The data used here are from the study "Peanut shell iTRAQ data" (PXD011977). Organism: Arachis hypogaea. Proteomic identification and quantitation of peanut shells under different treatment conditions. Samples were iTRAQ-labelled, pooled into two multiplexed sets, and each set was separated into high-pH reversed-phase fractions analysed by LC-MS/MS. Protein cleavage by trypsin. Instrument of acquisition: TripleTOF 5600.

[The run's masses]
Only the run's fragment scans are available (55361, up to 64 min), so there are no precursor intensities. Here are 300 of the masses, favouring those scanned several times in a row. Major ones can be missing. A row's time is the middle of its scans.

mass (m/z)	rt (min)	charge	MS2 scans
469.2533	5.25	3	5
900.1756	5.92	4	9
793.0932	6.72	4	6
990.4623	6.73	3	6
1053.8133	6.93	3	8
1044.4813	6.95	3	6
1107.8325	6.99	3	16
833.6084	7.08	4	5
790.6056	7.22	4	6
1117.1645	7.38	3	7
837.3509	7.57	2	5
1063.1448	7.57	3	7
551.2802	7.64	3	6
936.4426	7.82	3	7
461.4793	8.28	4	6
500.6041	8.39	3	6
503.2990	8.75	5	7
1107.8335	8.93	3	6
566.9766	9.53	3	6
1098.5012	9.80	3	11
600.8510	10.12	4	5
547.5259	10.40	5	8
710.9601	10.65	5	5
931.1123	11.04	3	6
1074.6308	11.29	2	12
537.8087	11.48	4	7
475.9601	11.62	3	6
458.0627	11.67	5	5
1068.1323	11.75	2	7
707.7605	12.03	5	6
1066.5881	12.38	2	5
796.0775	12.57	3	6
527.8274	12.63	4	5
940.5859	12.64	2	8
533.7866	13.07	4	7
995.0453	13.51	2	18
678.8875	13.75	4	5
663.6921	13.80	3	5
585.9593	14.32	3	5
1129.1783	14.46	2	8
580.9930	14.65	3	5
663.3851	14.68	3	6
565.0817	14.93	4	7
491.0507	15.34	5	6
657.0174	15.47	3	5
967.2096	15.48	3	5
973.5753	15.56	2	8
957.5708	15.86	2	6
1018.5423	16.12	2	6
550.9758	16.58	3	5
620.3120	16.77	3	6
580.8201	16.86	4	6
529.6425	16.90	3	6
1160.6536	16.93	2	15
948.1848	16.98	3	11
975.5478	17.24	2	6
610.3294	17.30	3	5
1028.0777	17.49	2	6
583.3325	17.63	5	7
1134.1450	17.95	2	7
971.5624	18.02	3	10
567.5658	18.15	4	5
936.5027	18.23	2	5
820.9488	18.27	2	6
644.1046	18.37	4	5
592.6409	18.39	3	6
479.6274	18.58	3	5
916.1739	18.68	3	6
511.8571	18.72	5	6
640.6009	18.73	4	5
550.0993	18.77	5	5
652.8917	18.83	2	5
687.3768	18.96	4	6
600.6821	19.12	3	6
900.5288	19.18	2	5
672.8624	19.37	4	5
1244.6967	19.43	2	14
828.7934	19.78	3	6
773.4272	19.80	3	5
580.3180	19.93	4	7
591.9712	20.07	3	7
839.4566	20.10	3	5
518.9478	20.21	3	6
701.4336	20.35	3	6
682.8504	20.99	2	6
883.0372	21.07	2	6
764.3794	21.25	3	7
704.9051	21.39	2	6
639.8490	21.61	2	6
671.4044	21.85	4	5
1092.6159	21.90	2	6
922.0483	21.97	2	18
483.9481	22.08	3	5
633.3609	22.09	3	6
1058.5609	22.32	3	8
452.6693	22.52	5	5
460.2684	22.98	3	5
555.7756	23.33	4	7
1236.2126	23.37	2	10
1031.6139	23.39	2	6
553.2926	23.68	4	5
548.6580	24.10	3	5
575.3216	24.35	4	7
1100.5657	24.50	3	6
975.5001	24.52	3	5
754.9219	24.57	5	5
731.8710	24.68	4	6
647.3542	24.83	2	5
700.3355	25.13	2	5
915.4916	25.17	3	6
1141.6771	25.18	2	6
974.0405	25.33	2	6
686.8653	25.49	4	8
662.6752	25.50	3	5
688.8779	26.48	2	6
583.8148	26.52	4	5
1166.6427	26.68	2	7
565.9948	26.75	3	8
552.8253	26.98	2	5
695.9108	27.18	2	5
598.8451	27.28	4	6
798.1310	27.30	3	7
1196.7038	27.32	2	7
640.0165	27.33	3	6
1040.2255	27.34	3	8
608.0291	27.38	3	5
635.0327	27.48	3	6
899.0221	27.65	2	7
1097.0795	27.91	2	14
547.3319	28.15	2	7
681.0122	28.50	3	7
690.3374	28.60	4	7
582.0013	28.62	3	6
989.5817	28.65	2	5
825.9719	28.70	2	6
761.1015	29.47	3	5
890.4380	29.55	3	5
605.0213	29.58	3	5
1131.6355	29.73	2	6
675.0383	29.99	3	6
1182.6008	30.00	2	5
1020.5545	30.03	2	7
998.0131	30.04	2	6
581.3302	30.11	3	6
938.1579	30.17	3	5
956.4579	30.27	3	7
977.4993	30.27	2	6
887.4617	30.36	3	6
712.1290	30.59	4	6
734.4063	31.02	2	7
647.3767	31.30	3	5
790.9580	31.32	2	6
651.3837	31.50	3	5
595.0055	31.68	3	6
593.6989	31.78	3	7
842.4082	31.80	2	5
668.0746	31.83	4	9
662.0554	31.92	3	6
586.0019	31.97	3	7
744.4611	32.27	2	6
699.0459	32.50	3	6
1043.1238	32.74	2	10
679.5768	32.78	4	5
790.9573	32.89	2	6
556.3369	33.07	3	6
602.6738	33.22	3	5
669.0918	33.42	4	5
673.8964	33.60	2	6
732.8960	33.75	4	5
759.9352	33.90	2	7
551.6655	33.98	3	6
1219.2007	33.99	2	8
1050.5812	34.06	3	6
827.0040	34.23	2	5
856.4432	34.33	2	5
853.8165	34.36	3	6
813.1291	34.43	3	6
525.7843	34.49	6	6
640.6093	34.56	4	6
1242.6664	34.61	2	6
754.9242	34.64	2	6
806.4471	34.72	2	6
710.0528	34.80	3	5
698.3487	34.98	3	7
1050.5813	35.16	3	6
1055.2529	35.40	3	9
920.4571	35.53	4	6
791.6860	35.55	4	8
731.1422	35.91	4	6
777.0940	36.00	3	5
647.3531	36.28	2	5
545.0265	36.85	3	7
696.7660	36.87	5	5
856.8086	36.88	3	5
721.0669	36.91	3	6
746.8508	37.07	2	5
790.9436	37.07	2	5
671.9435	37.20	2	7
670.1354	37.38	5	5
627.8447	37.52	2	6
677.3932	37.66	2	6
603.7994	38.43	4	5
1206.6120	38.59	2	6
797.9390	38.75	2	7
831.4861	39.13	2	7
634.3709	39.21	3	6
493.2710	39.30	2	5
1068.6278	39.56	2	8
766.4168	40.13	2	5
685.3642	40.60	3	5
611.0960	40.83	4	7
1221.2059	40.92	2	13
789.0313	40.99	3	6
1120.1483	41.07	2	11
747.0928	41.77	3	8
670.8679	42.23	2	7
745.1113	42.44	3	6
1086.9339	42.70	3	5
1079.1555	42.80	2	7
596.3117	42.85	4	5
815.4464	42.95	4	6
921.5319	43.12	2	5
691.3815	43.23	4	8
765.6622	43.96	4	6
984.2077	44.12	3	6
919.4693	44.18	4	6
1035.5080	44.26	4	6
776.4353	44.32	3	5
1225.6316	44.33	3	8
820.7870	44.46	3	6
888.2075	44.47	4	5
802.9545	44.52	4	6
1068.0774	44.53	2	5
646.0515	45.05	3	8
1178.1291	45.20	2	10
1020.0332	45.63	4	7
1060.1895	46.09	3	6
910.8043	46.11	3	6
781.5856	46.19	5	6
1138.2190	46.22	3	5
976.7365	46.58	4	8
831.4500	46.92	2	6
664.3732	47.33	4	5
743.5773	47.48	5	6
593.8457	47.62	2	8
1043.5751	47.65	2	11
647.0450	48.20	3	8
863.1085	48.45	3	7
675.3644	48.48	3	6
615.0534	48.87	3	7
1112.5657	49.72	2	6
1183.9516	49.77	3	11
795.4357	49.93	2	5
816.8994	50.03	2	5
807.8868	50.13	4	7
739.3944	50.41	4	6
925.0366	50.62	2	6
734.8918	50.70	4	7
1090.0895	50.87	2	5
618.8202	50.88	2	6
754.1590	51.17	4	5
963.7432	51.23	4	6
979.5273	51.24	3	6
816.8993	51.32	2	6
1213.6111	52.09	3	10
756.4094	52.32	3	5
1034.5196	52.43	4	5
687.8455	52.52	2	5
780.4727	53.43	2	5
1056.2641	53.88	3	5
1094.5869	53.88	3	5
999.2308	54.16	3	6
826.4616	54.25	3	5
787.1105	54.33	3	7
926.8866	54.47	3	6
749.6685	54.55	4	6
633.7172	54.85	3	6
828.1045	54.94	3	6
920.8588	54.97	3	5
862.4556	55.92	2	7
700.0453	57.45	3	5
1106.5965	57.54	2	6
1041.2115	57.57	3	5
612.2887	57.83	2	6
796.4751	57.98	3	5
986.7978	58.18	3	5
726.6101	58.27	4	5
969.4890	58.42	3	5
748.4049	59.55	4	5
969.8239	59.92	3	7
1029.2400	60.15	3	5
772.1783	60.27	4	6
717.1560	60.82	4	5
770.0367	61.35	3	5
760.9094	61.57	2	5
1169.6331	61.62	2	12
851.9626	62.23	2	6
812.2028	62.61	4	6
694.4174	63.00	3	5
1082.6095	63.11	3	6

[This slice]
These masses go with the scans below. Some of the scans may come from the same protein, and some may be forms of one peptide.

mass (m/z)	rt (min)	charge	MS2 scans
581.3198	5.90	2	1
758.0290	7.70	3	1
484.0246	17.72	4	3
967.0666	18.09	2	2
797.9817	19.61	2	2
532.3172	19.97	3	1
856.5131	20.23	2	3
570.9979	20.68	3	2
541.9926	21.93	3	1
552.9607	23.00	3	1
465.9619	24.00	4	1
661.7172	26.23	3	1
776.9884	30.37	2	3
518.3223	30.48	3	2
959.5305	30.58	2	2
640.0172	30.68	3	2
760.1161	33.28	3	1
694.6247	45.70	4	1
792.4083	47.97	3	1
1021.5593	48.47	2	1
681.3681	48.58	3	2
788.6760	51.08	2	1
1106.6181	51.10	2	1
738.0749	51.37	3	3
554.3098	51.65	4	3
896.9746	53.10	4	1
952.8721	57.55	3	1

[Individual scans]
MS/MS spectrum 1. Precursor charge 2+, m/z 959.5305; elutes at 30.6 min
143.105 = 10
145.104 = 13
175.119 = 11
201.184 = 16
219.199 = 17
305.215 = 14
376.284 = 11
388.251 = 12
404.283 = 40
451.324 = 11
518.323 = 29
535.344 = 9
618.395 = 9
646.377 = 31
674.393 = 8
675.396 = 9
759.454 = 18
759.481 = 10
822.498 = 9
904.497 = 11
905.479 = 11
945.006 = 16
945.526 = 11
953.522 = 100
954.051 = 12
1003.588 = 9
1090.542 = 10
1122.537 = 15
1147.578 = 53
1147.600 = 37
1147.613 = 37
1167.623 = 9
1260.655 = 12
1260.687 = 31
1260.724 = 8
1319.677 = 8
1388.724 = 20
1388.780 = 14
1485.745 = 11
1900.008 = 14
Ions assigned: 451.32 y1, 822.50 y5, 535.34 y2-NH3, 305.22 tag ion
Match: [iTRAQ8plex]-TFEWLDAQATK[iTRAQ8plex], probability 60%; else [iTRAQ8plex]-SEIDRRGNVDIIAR, probability 5%
Protein: UDP-rhamnose:rhamnosyltransferase 1 (Ahy_B02g057372, A0A445ABX8), if the peptide is right

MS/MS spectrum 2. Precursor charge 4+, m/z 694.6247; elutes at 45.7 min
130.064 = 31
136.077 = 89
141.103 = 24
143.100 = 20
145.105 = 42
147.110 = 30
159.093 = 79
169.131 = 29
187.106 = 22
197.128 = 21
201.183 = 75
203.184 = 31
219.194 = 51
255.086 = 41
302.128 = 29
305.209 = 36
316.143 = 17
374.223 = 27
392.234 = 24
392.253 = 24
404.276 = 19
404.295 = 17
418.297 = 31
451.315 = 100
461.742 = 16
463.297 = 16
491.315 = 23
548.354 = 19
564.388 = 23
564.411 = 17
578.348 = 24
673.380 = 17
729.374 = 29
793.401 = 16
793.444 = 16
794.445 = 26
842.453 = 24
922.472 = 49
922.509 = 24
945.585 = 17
Ions assigned: 451.32 y1, 564.41 y2, 794.45 y4, 491.32 b2, 578.35 b3, 793.44 b5, 922.47 b6, 136.08 immonium Y, 159.09 immonium W
Match: [iTRAQ8plex]-SVSTNEPVVSVDWLYDN[Deamidated]LK[iTRAQ8plex] isolated at M+1, probability 40%
Protein: Sulfurtransferase (Ahy_B08g090687, A0A444Y0H7), if the peptide is right

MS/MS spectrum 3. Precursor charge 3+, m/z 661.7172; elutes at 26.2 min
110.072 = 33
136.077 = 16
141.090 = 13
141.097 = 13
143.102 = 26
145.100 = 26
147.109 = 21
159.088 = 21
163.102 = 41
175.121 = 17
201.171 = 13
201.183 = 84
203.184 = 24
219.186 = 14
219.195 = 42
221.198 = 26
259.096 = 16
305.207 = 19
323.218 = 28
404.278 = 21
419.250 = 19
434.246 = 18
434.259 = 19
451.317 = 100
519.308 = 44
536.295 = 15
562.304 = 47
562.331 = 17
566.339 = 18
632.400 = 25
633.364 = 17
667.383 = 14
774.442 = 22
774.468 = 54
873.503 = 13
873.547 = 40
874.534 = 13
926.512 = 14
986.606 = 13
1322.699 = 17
Ions assigned: 451.32 y1, 566.34 y2, 667.38 y3, 926.51 y6, 434.26 b1, 562.30 b2, 774.47 b4, 873.55 b5, 986.61 b6
Match: [iTRAQ8plex]-EQVLVLATASTDK[iTRAQ8plex], probability 99%
Protein: Anaphase-promoting complex subunit 4 WD40 domain-containing protein (Ahy_A04g018585, A0A445DE04)

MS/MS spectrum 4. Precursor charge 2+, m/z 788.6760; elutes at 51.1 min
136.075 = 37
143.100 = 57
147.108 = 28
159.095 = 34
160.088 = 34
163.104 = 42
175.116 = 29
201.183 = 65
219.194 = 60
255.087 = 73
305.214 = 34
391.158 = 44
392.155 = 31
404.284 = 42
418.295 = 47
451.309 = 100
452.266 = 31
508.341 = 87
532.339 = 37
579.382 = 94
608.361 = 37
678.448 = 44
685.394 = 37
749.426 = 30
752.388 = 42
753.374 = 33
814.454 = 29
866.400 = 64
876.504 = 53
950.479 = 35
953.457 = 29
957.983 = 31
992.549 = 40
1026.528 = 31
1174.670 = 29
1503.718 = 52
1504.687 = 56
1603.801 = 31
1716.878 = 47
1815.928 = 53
Ions assigned: nothing assigned
Match: not identified

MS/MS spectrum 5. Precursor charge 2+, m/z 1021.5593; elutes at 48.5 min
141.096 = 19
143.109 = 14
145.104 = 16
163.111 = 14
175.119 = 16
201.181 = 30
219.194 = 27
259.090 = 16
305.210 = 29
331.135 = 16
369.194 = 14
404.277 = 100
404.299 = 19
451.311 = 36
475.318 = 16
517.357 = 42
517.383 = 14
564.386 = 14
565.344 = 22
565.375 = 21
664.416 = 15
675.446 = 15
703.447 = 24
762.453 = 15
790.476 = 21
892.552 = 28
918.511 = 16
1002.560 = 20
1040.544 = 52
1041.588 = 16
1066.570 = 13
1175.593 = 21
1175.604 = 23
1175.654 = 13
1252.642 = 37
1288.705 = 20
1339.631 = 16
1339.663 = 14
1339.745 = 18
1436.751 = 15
Ions assigned: 175.12 y1, 1040.54 y10, 1252.64 y12, 1339.66 y13, 404.28 b1, 517.36 b2, 703.45 b3, 790.48 b4, 1002.56 b6, 1041.59 b7-H2O, 675.45 a3, 305.21 tag ion
Match: [iTRAQ8plex]-VIWSPDGALFGVAYSR, probability 90%
Protein: CTLH domain-containing protein (Ahy_A02g006296, A0A445E9T9)

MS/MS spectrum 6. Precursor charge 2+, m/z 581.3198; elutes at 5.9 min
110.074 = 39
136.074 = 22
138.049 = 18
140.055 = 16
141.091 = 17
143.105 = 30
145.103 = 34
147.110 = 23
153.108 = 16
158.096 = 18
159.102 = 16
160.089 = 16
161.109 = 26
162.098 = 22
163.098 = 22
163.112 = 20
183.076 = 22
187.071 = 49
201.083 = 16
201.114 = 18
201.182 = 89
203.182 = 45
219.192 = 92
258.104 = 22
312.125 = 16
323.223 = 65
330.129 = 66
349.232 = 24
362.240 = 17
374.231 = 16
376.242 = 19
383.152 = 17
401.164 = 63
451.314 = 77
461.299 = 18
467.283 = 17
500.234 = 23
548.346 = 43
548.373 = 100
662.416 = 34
Ions assigned: 451.31 y1, 548.37 y2, 662.42 y3, 330.13 b3, 401.16 b4, 500.23 b5, 183.08 b2-H2O, 312.13 b3-H2O, 383.15 b4-H2O
Match: [Acetyl]-TGEAVNPK[iTRAQ8plex], probability 99%
Protein: Ribosomal protein eL8/eL30/eS12/Gadd45 domain-containing protein (Ahy_A01g000462, A0A444WXD4)

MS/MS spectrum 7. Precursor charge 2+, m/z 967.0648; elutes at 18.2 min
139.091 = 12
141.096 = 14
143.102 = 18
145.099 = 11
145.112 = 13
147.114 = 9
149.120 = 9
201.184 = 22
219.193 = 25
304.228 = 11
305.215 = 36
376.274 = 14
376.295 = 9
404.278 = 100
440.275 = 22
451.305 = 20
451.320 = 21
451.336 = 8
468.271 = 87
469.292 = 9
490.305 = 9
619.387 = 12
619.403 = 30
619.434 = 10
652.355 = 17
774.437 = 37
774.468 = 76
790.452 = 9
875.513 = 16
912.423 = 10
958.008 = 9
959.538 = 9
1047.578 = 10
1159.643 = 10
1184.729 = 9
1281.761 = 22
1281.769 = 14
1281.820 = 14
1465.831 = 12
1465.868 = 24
Ions assigned: 451.32 y1, 774.47 y4, 875.51 y5, 1184.73 y8, 1281.77 y9, 1465.87 y11, 468.27 b1, 652.36 b3, 959.54 b6, 440.28 a1
Match: [iTRAQ8plex]-YPSPPLVTPPEK[iTRAQ8plex], probability 99%
Protein: GST N-terminal domain-containing protein (Ahy_A03g011327, A0A445DQE6)

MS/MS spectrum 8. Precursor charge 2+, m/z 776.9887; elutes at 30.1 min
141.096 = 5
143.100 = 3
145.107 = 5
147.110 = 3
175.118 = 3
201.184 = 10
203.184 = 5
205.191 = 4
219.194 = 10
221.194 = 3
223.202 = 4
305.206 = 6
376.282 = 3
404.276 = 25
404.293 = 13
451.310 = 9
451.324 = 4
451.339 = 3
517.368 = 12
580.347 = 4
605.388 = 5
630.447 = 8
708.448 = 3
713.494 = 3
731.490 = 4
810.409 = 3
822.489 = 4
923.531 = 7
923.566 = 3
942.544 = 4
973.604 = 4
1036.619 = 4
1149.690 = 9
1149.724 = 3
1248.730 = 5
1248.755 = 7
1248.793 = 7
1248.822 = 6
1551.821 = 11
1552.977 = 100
Ions assigned: 451.32 y1, 822.49 y4, 923.53 y5, 1036.62 y6, 1149.69 y7, 404.28 b1, 517.37 b2, 630.45 b3, 731.49 b4, 973.60 b6, 713.49 b4-H2O, 376.28 a1, 1552.98 precursor
Match: [iTRAQ8plex]-VLLTLEEK[iTRAQ8plex], probability 99%
Protein: GST N-terminal domain-containing protein (Ahy_A03g011327, A0A445DQE6)

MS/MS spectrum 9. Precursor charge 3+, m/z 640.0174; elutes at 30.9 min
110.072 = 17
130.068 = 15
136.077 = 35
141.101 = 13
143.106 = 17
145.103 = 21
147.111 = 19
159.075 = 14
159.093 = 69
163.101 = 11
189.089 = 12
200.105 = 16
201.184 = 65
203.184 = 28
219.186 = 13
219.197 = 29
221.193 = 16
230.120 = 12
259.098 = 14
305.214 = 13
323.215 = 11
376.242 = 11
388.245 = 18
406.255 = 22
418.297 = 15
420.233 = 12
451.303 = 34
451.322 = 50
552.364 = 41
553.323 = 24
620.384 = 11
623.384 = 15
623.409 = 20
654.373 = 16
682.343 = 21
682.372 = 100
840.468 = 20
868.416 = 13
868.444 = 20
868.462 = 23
Ions assigned: 451.32 y1, 552.36 y2, 623.41 y3, 406.26 b1, 553.32 b2, 682.37 b3, 868.44 b4, 654.37 a3, 159.09 immonium W, 305.21 tag ion
Match: [iTRAQ8plex]-TFEWLDAQATK[iTRAQ8plex], probability 99%
Protein: UDP-rhamnose:rhamnosyltransferase 1 (Ahy_B02g057372, A0A445ABX8)

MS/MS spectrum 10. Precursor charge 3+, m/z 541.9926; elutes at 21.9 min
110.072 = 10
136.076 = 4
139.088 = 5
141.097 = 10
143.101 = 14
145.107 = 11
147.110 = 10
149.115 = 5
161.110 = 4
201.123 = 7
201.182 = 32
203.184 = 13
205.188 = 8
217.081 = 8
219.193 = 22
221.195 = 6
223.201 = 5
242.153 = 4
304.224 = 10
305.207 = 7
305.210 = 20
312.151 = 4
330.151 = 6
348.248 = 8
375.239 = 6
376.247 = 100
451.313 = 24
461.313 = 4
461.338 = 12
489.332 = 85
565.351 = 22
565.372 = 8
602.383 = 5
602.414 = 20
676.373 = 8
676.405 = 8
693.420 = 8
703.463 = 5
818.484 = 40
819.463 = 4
Ions assigned: 451.31 y1, 565.35 y2, 693.42 y3, 376.25 b1, 489.33 b2, 602.41 b3, 703.46 b4, 818.48 b5, 348.25 a1, 461.34 a2, 217.08 internal TD, 305.21 tag ion
Match: [iTRAQ8plex]-AIITDLQNK[iTRAQ8plex], probability 99%
Protein: Large ribosomal subunit protein uL4c (Ahy_B09g095372, A0A444XDM9)

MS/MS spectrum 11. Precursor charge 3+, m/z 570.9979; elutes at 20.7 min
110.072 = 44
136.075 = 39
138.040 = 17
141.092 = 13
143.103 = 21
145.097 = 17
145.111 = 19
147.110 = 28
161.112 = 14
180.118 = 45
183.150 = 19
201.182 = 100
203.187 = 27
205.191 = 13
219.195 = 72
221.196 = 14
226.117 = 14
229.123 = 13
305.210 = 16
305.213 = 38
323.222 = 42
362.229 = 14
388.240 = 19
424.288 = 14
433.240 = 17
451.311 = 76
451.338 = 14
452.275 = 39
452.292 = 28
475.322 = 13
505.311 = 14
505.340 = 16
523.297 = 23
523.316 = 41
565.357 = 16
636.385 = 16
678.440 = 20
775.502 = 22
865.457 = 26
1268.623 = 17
Ions assigned: 451.31 y1, 565.36 y2, 678.44 y3, 775.50 y4, 452.28 b1, 523.32 b2, 636.39 b3, 865.46 b5, 505.31 b2-H2O, 424.29 a1, 305.21 tag ion
Match: [iTRAQ8plex]-FAINDAPLNK[iTRAQ8plex], probability 99%
Protein: NADH:flavin oxidoreductase/NADH oxidase N-terminal domain-containing protein (Ahy_B06g085741, A0A444YVF5)

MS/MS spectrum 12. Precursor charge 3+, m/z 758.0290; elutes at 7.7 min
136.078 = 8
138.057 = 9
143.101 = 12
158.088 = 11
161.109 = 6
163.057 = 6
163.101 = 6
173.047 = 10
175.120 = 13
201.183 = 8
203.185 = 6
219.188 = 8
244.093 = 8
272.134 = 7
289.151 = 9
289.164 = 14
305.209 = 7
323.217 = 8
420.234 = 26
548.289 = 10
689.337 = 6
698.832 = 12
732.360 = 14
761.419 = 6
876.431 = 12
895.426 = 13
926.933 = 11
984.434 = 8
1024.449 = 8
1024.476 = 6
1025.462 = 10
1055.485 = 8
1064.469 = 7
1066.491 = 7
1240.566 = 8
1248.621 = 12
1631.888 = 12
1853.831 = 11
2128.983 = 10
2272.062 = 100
Ions assigned: 175.12 y1, 289.16 y2, 732.36 y7, 895.43 y8, 1024.48 y9, 1240.57 y11, 698.83 y12^2, 926.93 y16^2, 420.23 b1, 548.29 b2, 761.42 b4, 876.43 b5, 1248.62 b8, 689.34 b9^2, 272.13 y2-NH3, 136.08 immonium Y
Match: [iTRAQ8plex]-DQVNDRTDEYGGSLENR, probability 99%
Protein: NADH:flavin oxidoreductase/NADH oxidase N-terminal domain-containing protein (Ahy_B06g085741, A0A444YVF5)

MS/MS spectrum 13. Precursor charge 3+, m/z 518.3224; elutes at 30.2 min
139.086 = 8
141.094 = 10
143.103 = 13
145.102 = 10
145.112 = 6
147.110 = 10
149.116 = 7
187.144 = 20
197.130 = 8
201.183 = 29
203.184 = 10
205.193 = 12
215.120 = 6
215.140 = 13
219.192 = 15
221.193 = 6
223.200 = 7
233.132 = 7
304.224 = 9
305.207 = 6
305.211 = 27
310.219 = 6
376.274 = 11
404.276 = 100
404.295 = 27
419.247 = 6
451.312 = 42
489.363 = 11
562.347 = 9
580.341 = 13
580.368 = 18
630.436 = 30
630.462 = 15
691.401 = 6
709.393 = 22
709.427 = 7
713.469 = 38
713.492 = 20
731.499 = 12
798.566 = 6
Same neutral mass as scan 8, in a different charge state and at about the same time. The peaks in common include that scan's b1, b3 and y1.
Ions assigned: 451.31 y1, 709.39 y3, 404.28 b1, 630.44 b3, 562.35 y2-H2O, 713.47 b4-H2O, 489.36 a2, 305.21 tag ion
Match: [iTRAQ8plex]-VLLTLEEK[iTRAQ8plex], probability 99%
Protein: GST N-terminal domain-containing protein (Ahy_A03g011327, A0A445DQE6)

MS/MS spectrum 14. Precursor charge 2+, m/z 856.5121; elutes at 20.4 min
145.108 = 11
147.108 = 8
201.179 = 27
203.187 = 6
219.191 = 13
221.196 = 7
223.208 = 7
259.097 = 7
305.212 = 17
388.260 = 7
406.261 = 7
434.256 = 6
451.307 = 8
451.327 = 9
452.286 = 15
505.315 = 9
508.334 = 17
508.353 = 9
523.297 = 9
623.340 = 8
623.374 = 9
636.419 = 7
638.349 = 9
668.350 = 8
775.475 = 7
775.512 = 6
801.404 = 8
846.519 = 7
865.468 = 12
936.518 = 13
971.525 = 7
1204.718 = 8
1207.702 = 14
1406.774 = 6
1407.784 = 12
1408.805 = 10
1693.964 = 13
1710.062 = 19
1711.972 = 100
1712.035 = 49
Ions assigned: 451.33 y1, 775.51 y4, 846.52 y5, 452.29 b1, 636.42 b3, 865.47 b5, 936.52 b6, 505.32 b2-H2O
Match: [iTRAQ8plex]-FAINDAPLNK[iTRAQ8plex] isolated at M+1, probability 65%
Protein: NADH:flavin oxidoreductase/NADH oxidase N-terminal domain-containing protein (Ahy_B06g085741, A0A444YVF5), if the peptide is right

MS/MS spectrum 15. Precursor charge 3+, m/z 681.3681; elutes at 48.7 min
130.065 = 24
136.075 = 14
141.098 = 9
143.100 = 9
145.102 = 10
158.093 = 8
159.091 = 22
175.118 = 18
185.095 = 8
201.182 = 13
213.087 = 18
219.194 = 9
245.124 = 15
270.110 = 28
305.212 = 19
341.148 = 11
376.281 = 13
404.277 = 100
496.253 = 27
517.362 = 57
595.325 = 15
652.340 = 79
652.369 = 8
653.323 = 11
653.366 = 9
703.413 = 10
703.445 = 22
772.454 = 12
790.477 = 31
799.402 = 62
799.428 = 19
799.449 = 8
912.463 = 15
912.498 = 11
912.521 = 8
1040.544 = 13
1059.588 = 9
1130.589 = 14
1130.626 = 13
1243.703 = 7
Same neutral mass as scan 5, in a different charge state and at about the same time. Shared peaks include that scan's b1, b2, b3, b4, y1 and y10.
Ions assigned: 175.12 y1, 496.25 y4, 595.33 y5, 652.34 y6, 799.40 y7, 912.50 y8, 1040.54 y10, 404.28 b1, 517.36 b2, 703.45 b3, 790.48 b4, 1059.59 b7, 1130.63 b8, 1243.70 b9, 158.09 y1-NH3, 245.12 y2-NH3, 772.45 b4-H2O, 376.28 a1, 213.09 internal PD, 270.11 internal PDG, 341.15 internal PDGA, 136.08 immonium Y, 159.09 immonium W, 305.21 tag ion
Match: [iTRAQ8plex]-VIWSPDGALFGVAYSR, probability 99%
Protein: CTLH domain-containing protein (Ahy_A02g006296, A0A445E9T9)

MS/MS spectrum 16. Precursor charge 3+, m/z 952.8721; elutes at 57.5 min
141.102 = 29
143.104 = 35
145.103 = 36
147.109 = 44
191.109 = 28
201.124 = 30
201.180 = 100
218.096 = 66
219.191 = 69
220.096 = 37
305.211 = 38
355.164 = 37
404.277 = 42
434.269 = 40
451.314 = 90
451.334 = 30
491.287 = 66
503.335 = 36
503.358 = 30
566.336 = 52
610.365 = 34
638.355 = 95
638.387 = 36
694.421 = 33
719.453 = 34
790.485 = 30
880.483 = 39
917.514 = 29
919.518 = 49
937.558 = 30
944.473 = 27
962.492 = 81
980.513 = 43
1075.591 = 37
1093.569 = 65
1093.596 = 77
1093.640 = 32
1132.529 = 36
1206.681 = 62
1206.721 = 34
Ions assigned: 451.31 y1, 566.34 y2, 880.48 y5, 491.29 b1, 638.36 b2, 980.51 b6, 1093.60 b7, 1206.68 b8, 962.49 b6-H2O, 1075.59 b7-H2O, 610.37 a2, 305.21 tag ion
Match: [iTRAQ8plex]-WFPASSLILQSTDLLSVQDK[iTRAQ8plex], probability 90%
Protein: AB hydrolase-1 domain-containing protein (Ahy_A06g028183, A0A445CQG9)

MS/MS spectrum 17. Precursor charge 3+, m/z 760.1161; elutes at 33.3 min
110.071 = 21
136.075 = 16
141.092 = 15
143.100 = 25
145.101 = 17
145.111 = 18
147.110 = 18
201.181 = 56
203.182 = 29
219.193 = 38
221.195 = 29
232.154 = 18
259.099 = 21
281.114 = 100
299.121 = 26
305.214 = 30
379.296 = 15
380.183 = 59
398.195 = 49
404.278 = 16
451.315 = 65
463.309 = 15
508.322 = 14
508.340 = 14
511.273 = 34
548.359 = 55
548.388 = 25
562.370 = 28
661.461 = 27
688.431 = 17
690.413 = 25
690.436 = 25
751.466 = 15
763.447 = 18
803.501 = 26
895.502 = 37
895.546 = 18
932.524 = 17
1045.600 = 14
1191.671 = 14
Ions assigned: 451.32 y1, 661.46 y3, 932.52 b7, 1045.60 b8, 305.21 tag ion
Match: [iTRAQ8plex]-GAIIGDTIVSGTEVPIK[iTRAQ8plex], probability 30%; else [iTRAQ8plex]-VTSNAFETQLK[iTRAQ8plex]K[iTRAQ8plex], probability 10%
Protein: Large ribosomal subunit protein uL2cz/uL2cy (Ahy_B02g059671, A0A445AGY8), if the peptide is right

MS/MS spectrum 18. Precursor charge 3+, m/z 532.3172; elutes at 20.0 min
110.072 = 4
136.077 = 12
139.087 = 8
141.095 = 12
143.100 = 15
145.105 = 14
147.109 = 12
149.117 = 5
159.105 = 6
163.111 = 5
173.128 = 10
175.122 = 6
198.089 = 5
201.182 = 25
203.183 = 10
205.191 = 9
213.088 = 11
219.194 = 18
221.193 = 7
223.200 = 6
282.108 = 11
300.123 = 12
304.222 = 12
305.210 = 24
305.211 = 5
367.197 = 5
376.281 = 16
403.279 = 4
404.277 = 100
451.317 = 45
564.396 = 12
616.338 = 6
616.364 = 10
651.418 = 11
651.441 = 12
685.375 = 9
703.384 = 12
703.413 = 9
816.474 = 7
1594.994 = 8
Ions assigned: 451.32 y1, 564.40 y2, 651.44 y3, 404.28 b1, 616.36 b3, 703.38 b4, 816.47 b5, 685.38 b4-H2O, 376.28 a1, 213.09 internal PD, 305.21 tag ion
Match: [iTRAQ8plex]-VPDSLQSLK[iTRAQ8plex], probability 99%
Protein: GST N-terminal domain-containing protein (Ahy_A03g011327, A0A445DQE6)

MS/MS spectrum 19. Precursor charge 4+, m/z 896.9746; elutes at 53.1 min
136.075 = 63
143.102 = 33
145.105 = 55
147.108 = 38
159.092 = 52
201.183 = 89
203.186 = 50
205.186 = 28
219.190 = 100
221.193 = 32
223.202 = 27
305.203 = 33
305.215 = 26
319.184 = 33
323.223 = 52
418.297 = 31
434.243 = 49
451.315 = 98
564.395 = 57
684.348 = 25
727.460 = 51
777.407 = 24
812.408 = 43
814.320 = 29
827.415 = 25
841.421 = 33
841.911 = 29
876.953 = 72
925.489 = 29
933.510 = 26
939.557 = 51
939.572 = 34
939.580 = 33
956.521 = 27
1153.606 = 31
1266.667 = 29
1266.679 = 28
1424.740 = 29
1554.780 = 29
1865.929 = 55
Ions assigned: 451.32 y1, 564.40 y2, 727.46 y3, 956.52 y5, 939.57 b3, 1266.68 b6, 1424.74 b8, 777.41 b9^2, 841.42 b10^2, 876.95 b11^2, 1865.93 b12, 136.08 immonium Y
Match: [iTRAQ8plex]-SK[iTRAQ8plex]DPN[Deamidated]DGTEQALLSELSSFNDYLK[iTRAQ8plex], probability 85%
Protein: GST N-terminal domain-containing protein (Ahy_A03g011327, A0A445DQE6)

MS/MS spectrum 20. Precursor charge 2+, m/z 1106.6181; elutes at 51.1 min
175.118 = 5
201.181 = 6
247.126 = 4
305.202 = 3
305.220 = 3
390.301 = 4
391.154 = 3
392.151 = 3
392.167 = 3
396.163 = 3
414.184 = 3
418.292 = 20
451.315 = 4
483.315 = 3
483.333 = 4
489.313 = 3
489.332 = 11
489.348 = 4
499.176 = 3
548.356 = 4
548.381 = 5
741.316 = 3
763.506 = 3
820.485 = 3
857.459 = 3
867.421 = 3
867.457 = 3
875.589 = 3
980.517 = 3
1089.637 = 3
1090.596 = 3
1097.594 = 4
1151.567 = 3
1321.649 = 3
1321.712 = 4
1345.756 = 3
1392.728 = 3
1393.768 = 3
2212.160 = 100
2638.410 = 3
Ions assigned: 175.12 y1, 867.42 y7, 980.52 y8, 1151.57 y10, 1321.71 y12, 1392.73 y13, 418.29 b1, 489.33 b2, 820.49 b5, 1345.76 b11, 390.30 a1, 1097.59 precursor-H2O^2
Match: [iTRAQ8plex]-LAPAYAVAGNIAPYFVDR, probability 90%
Protein: Xylulose kinase (Ahy_A07g033302, A0A445C8W8)

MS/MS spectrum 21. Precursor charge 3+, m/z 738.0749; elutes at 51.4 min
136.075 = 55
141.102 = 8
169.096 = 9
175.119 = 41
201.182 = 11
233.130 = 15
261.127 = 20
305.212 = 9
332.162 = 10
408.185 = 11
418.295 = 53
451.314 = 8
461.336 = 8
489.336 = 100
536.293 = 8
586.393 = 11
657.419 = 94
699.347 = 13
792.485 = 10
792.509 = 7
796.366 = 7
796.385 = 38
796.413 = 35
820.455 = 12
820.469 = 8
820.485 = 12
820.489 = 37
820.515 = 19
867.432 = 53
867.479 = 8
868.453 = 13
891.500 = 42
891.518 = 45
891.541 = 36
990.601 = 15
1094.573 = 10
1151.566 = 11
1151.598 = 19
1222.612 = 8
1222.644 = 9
The same neutral mass as scan 20, in a different charge state and at about the same time. Recurring here: scan 20's b1, b2, b5, y1 and y7.
Ions assigned: 175.12 y1, 536.29 y4, 699.35 y5, 796.39 y6, 867.43 y7, 1094.57 y9, 1151.60 y10, 1222.61 y11, 418.30 b1, 489.34 b2, 586.39 b3, 657.42 b4, 820.49 b5, 891.52 b6, 990.60 b7, 461.34 a2, 141.10 internal AP-CO, 169.10 internal AP, 332.16 internal PAY, 136.08 immonium Y, 305.21 tag ion
Match: [iTRAQ8plex]-LAPAYAVAGNIAPYFVDR, probability 99%
Protein: Xylulose kinase (Ahy_A07g033302, A0A445C8W8)

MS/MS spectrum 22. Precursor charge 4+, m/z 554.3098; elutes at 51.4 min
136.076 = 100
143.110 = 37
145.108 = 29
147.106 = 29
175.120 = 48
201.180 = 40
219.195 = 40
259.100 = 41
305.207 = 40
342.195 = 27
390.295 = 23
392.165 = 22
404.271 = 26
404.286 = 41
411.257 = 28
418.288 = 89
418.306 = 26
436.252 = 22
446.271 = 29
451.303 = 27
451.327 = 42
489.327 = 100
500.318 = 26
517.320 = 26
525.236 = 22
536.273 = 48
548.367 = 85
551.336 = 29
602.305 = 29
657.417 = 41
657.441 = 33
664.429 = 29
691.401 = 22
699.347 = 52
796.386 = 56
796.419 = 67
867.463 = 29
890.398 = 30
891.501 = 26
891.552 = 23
Ions assigned: 175.12 y1, 536.27 y4, 699.35 y5, 796.39 y6, 418.29 b1, 489.33 b2, 657.42 b4, 891.50 b6, 390.30 a1, 136.08 immonium Y, 305.21 tag ion
Match: [iTRAQ8plex]-LAPAYAVAGNIAPYFVDR isolated at M+2, probability 80%; else [iTRAQ8plex]-LAPAYAVAGN[Deamidated]IAPYFVDR isolated at M+1, probability 10%
Protein: Xylulose kinase (Ahy_A07g033302, A0A445C8W8)

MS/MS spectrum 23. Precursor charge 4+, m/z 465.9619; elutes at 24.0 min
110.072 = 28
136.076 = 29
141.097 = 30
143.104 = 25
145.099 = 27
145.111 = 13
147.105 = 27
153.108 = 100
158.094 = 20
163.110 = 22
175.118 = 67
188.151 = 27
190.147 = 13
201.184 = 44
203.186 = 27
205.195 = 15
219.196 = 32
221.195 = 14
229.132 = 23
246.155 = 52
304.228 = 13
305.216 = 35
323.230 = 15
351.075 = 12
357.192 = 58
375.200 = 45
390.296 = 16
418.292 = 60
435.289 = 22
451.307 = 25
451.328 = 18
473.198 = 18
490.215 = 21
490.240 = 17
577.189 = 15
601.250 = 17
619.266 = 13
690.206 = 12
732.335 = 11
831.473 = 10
Ions assigned: nothing assigned
Match: unassigned

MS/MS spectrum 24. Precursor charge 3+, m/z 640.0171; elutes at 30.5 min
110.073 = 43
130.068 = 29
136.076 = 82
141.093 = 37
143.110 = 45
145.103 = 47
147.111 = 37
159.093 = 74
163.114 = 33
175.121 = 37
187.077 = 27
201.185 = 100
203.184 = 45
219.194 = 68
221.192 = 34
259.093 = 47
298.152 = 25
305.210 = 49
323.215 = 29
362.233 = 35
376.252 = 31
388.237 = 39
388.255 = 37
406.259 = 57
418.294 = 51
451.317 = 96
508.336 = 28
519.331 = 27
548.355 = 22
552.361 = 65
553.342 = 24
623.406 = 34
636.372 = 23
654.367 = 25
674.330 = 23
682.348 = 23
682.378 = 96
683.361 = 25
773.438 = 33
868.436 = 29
Same precursor as scan 9 and at about the same time. Recurring here: scan 9's b1, b3, b4, y1, y2 and y3.
Ions assigned: 451.32 y1, 552.36 y2, 623.41 y3, 683.36 y9^2, 406.26 b1, 682.38 b3, 868.44 b4, 654.37 a3, 159.09 immonium W, 305.21 tag ion
Match: [iTRAQ8plex]-TFEWLDAQATK[iTRAQ8plex], probability 99%
Protein: UDP-rhamnose:rhamnosyltransferase 1 (Ahy_B02g057372, A0A445ABX8)

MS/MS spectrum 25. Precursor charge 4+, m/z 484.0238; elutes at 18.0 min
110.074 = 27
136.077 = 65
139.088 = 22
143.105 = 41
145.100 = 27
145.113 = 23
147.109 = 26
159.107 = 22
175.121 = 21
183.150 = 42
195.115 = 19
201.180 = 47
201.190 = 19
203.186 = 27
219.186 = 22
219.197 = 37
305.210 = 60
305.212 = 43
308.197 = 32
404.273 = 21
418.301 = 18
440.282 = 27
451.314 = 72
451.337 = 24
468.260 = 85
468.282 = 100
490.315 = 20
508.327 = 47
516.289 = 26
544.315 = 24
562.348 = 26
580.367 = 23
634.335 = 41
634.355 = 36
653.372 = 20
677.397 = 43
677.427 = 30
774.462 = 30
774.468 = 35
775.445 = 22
Same neutral mass as scan 7, in a different charge state and at about the same time. Shared peaks include that scan's b1, y1 and y4.
Ions assigned: 451.31 y1, 580.37 y2, 774.47 y4, 468.28 b1, 562.35 y2-H2O, 634.36 b3-H2O, 440.28 a1, 308.20 internal PPL, 136.08 immonium Y, 305.21 tag ion
Match: [iTRAQ8plex]-YPSPPLVTPPEK[iTRAQ8plex], probability 90%
Protein: GST N-terminal domain-containing protein (Ahy_A03g011327, A0A445DQE6)

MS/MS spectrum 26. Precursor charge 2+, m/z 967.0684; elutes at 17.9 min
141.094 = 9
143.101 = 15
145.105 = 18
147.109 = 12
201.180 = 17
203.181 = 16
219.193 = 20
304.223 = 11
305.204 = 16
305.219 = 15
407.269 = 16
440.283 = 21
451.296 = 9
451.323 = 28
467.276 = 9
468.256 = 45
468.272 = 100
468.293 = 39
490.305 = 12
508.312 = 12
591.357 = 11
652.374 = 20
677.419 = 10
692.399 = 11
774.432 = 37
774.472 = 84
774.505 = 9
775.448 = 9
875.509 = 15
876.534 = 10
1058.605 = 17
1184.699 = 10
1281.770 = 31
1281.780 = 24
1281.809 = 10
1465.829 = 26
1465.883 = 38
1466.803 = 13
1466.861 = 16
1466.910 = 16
The same precursor as scan 7 and at about the same time. Recurring here: that scan's b1, y1, y4, y5, y9 and y11.
Ions assigned: 451.32 y1, 677.42 y3, 774.47 y4, 875.51 y5, 1184.70 y8, 1281.77 y9, 1465.88 y11, 468.27 b1, 652.37 b3, 1058.61 b7, 440.28 a1, 407.27 internal PPLV, 508.31 internal PPLVT
Match: [iTRAQ8plex]-YPSPPLVTPPEK[iTRAQ8plex], probability 99%
Protein: GST N-terminal domain-containing protein (Ahy_A03g011327, A0A445DQE6)

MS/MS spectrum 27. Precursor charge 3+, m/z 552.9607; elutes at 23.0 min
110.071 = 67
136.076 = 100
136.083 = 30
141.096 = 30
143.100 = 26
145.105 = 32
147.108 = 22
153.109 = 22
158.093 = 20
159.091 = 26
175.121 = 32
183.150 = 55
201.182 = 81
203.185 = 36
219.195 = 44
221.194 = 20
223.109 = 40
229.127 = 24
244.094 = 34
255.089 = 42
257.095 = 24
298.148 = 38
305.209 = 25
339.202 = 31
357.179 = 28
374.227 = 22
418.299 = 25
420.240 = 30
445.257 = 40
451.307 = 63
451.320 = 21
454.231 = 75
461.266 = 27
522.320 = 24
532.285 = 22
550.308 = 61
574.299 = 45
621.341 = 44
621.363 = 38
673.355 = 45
Ions assigned: 175.12 y1, 445.26 y4, 574.30 y5, 673.36 y6, 550.31 b3, 621.34 b4, 158.09 y1-NH3, 229.13 y2-NH3, 461.27 b2-H2O, 522.32 a3, 136.08 immonium Y
Match: [iTRAQ8plex]-SSAALSYVEAQAR, probability 99%
Protein: Exosome complex exonuclease RRP44 homolog A (Ahy_B10g100357, A0A444WWE1)

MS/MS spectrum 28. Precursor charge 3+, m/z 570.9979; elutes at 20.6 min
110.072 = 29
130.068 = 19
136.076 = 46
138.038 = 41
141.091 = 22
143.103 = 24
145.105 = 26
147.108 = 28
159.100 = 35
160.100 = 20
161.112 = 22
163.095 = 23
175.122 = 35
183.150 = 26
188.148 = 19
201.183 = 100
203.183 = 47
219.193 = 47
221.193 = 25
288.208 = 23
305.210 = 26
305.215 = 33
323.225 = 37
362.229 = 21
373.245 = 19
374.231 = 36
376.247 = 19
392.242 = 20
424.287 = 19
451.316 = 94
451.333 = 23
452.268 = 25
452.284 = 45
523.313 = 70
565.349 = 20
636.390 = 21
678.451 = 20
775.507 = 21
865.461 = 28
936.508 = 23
Same precursor as scan 11 and at about the same time. Shared peaks include scan 11's b1, b2, b3, b5, y1, y3 and y4.
Ions assigned: 451.32 y1, 678.45 y3, 775.51 y4, 452.28 b1, 523.31 b2, 636.39 b3, 865.46 b5, 936.51 b6, 424.29 a1, 305.21 tag ion
Match: [iTRAQ8plex]-FAINDAPLNK[iTRAQ8plex], probability 99%
Protein: NADH:flavin oxidoreductase/NADH oxidase N-terminal domain-containing protein (Ahy_B06g085741, A0A444YVF5)

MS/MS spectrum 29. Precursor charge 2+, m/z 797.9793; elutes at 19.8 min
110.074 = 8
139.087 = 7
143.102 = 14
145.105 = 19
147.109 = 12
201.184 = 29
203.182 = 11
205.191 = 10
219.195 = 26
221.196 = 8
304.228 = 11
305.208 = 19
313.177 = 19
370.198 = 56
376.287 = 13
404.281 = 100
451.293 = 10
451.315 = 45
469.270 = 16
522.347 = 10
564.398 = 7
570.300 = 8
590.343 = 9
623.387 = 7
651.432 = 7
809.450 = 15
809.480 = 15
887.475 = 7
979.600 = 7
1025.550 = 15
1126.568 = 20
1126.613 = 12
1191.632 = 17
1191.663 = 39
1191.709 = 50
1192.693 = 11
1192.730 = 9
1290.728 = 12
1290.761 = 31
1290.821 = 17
The same neutral mass as scan 18, at another charge and at about the same time. Recurring here: scan 18's b1, y1, y2 and y3.
Ions assigned: 451.32 y1, 564.40 y2, 651.43 y3, 979.60 y6, 1191.71 y8, 404.28 b1, 376.29 a1
Match: [iTRAQ8plex]-VPDSLQSLK[iTRAQ8plex], probability 99%
Protein: GST N-terminal domain-containing protein (Ahy_A03g011327, A0A445DQE6)

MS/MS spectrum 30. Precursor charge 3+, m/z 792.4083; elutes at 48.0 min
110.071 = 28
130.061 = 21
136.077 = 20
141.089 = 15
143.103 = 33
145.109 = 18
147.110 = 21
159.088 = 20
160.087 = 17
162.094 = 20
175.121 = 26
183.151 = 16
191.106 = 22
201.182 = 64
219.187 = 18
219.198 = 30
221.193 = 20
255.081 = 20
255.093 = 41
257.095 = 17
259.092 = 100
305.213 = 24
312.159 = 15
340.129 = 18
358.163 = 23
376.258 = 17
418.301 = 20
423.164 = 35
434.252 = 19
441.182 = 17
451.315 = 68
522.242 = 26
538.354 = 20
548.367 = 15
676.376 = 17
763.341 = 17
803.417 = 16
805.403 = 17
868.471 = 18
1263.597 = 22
Ions assigned: 451.32 y1, 538.35 y2, 434.25 b1, 676.38 b3, 1263.60 b9, 305.21 tag ion
Match: [iTRAQ8plex]-EELENAASDVTNLFSK[iTRAQ8plex], probability 90%
Protein: Kinesin motor domain-containing protein (Ahy_A03g016809, A0A445E4K6)

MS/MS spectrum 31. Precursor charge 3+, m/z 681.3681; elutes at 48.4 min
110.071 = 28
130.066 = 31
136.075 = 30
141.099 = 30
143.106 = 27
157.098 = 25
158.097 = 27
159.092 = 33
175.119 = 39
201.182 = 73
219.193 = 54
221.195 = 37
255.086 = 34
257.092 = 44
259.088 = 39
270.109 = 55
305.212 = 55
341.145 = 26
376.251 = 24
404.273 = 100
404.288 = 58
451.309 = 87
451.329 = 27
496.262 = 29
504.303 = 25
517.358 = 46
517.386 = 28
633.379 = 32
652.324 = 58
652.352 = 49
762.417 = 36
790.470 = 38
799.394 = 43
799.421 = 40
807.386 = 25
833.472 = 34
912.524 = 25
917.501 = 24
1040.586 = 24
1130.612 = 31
The same precursor as scan 15 and at about the same time. Recurring here: scan 15's b1, b2, b4, b8, y1 and y6.
Ions assigned: 175.12 y1, 652.35 y6, 799.42 y7, 404.29 b1, 517.36 b2, 790.47 b4, 1130.61 b8, 270.11 internal PDG, 341.15 internal PDGA, 136.08 immonium Y, 159.09 immonium W, 305.21 tag ion
Match: [iTRAQ8plex]-VIWSPDGALFGVAYSR, probability 90%
Protein: CTLH domain-containing protein (Ahy_A02g006296, A0A445E9T9)

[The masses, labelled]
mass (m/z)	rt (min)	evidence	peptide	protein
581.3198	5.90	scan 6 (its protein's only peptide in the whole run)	[Acetyl]-TGEAVNPK[iTRAQ8plex]	Ribosomal protein eL8/eL30/eS12/Gadd45 domain-containing protein (A0A444WXD4) (rests on one peptide)
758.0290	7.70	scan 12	[iTRAQ8plex]-DQVNDRTDEYGGSLENR	NADH:flavin oxidoreductase/NADH oxidase N-terminal domain-containing protein (A0A444YVF5)
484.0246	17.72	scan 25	[iTRAQ8plex]-YPSPPLVTPPEK[iTRAQ8plex]	GST N-terminal domain-containing protein (A0A445DQE6)
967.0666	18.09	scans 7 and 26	[iTRAQ8plex]-YPSPPLVTPPEK[iTRAQ8plex]	GST N-terminal domain-containing protein (A0A445DQE6)
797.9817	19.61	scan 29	[iTRAQ8plex]-VPDSLQSLK[iTRAQ8plex]	GST N-terminal domain-containing protein (A0A445DQE6)
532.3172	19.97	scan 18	[iTRAQ8plex]-VPDSLQSLK[iTRAQ8plex]	GST N-terminal domain-containing protein (A0A445DQE6)
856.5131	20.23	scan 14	[iTRAQ8plex]-FAINDAPLNK[iTRAQ8plex] isolated at M+1 (uncertain)	NADH:flavin oxidoreductase/NADH oxidase N-terminal domain-containing protein (A0A444YVF5), if the peptide is right
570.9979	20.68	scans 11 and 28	[iTRAQ8plex]-FAINDAPLNK[iTRAQ8plex]	NADH:flavin oxidoreductase/NADH oxidase N-terminal domain-containing protein (A0A444YVF5)
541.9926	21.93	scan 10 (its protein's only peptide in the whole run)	[iTRAQ8plex]-AIITDLQNK[iTRAQ8plex]	Large ribosomal subunit protein uL4c (A0A444XDM9) (rests on one peptide)
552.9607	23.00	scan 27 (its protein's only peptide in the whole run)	[iTRAQ8plex]-SSAALSYVEAQAR	Exosome complex exonuclease RRP44 homolog A (A0A444WWE1) (rests on one peptide)
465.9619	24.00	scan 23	unassigned	-
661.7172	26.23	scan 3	[iTRAQ8plex]-EQVLVLATASTDK[iTRAQ8plex]	Anaphase-promoting complex subunit 4 WD40 domain-containing protein (A0A445DE04)
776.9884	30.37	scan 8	[iTRAQ8plex]-VLLTLEEK[iTRAQ8plex]	GST N-terminal domain-containing protein (A0A445DQE6)
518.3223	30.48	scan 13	[iTRAQ8plex]-VLLTLEEK[iTRAQ8plex]	GST N-terminal domain-containing protein (A0A445DQE6)
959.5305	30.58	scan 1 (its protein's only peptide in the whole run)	[iTRAQ8plex]-TFEWLDAQATK[iTRAQ8plex] (uncertain)	UDP-rhamnose:rhamnosyltransferase 1 (A0A445ABX8), if the peptide is right (rests on one peptide)
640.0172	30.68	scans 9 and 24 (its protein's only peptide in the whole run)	[iTRAQ8plex]-TFEWLDAQATK[iTRAQ8plex]	UDP-rhamnose:rhamnosyltransferase 1 (A0A445ABX8) (rests on one peptide)
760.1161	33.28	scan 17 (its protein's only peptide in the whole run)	[iTRAQ8plex]-GAIIGDTIVSGTEVPIK[iTRAQ8plex] (only a guess)	Large ribosomal subunit protein uL2cz/uL2cy (A0A445AGY8), if the peptide is right (rests on one peptide)
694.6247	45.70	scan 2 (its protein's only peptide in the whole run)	[iTRAQ8plex]-SVSTNEPVVSVDWLYDN[Deamidated]LK[iTRAQ8plex] isolated at M+1 (only a guess)	Sulfurtransferase (A0A444Y0H7), if the peptide is right (rests on one peptide)
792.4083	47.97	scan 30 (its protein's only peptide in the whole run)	[iTRAQ8plex]-EELENAASDVTNLFSK[iTRAQ8plex]	Kinesin motor domain-containing protein (A0A445E4K6) (rests on one peptide)
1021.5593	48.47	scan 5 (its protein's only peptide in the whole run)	[iTRAQ8plex]-VIWSPDGALFGVAYSR	CTLH domain-containing protein (A0A445E9T9) (rests on one peptide)
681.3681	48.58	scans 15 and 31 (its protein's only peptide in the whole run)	[iTRAQ8plex]-VIWSPDGALFGVAYSR	CTLH domain-containing protein (A0A445E9T9) (rests on one peptide)
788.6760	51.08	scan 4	unassigned	-
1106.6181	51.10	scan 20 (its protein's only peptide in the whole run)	[iTRAQ8plex]-LAPAYAVAGNIAPYFVDR	Xylulose kinase (A0A445C8W8) (rests on one peptide)
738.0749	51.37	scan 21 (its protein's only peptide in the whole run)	[iTRAQ8plex]-LAPAYAVAGNIAPYFVDR	Xylulose kinase (A0A445C8W8) (rests on one peptide)
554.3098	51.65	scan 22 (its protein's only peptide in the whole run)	[iTRAQ8plex]-LAPAYAVAGNIAPYFVDR isolated at M+2 (uncertain)	Xylulose kinase (A0A445C8W8) (rests on one peptide)
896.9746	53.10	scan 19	[iTRAQ8plex]-SK[iTRAQ8plex]DPN[Deamidated]DGTEQALLSELSSFNDYLK[iTRAQ8plex]	GST N-terminal domain-containing protein (A0A445DQE6)
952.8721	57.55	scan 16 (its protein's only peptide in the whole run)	[iTRAQ8plex]-WFPASSLILQSTDLLSVQDK[iTRAQ8plex]	AB hydrolase-1 domain-containing protein (A0A445CQG9) (rests on one peptide)

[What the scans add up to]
- Scans 7, 8, 13, 18, 19, 25, 26 and 29: 4 peptides of GST N-terminal domain-containing protein (Ahy_A03g011327, A0A445DQE6). These scans cover residues 77-84, 135-146, 163-186 and 223-231 of its 263 residues.
- Scans 11, 12 and 28: 2 peptides of NADH:flavin oxidoreductase/NADH oxidase N-terminal domain-containing protein (Ahy_B06g085741, A0A444YVF5). These scans cover residues 192-208 and 336-345 of its 367 residues. Scan 14 may belong here too.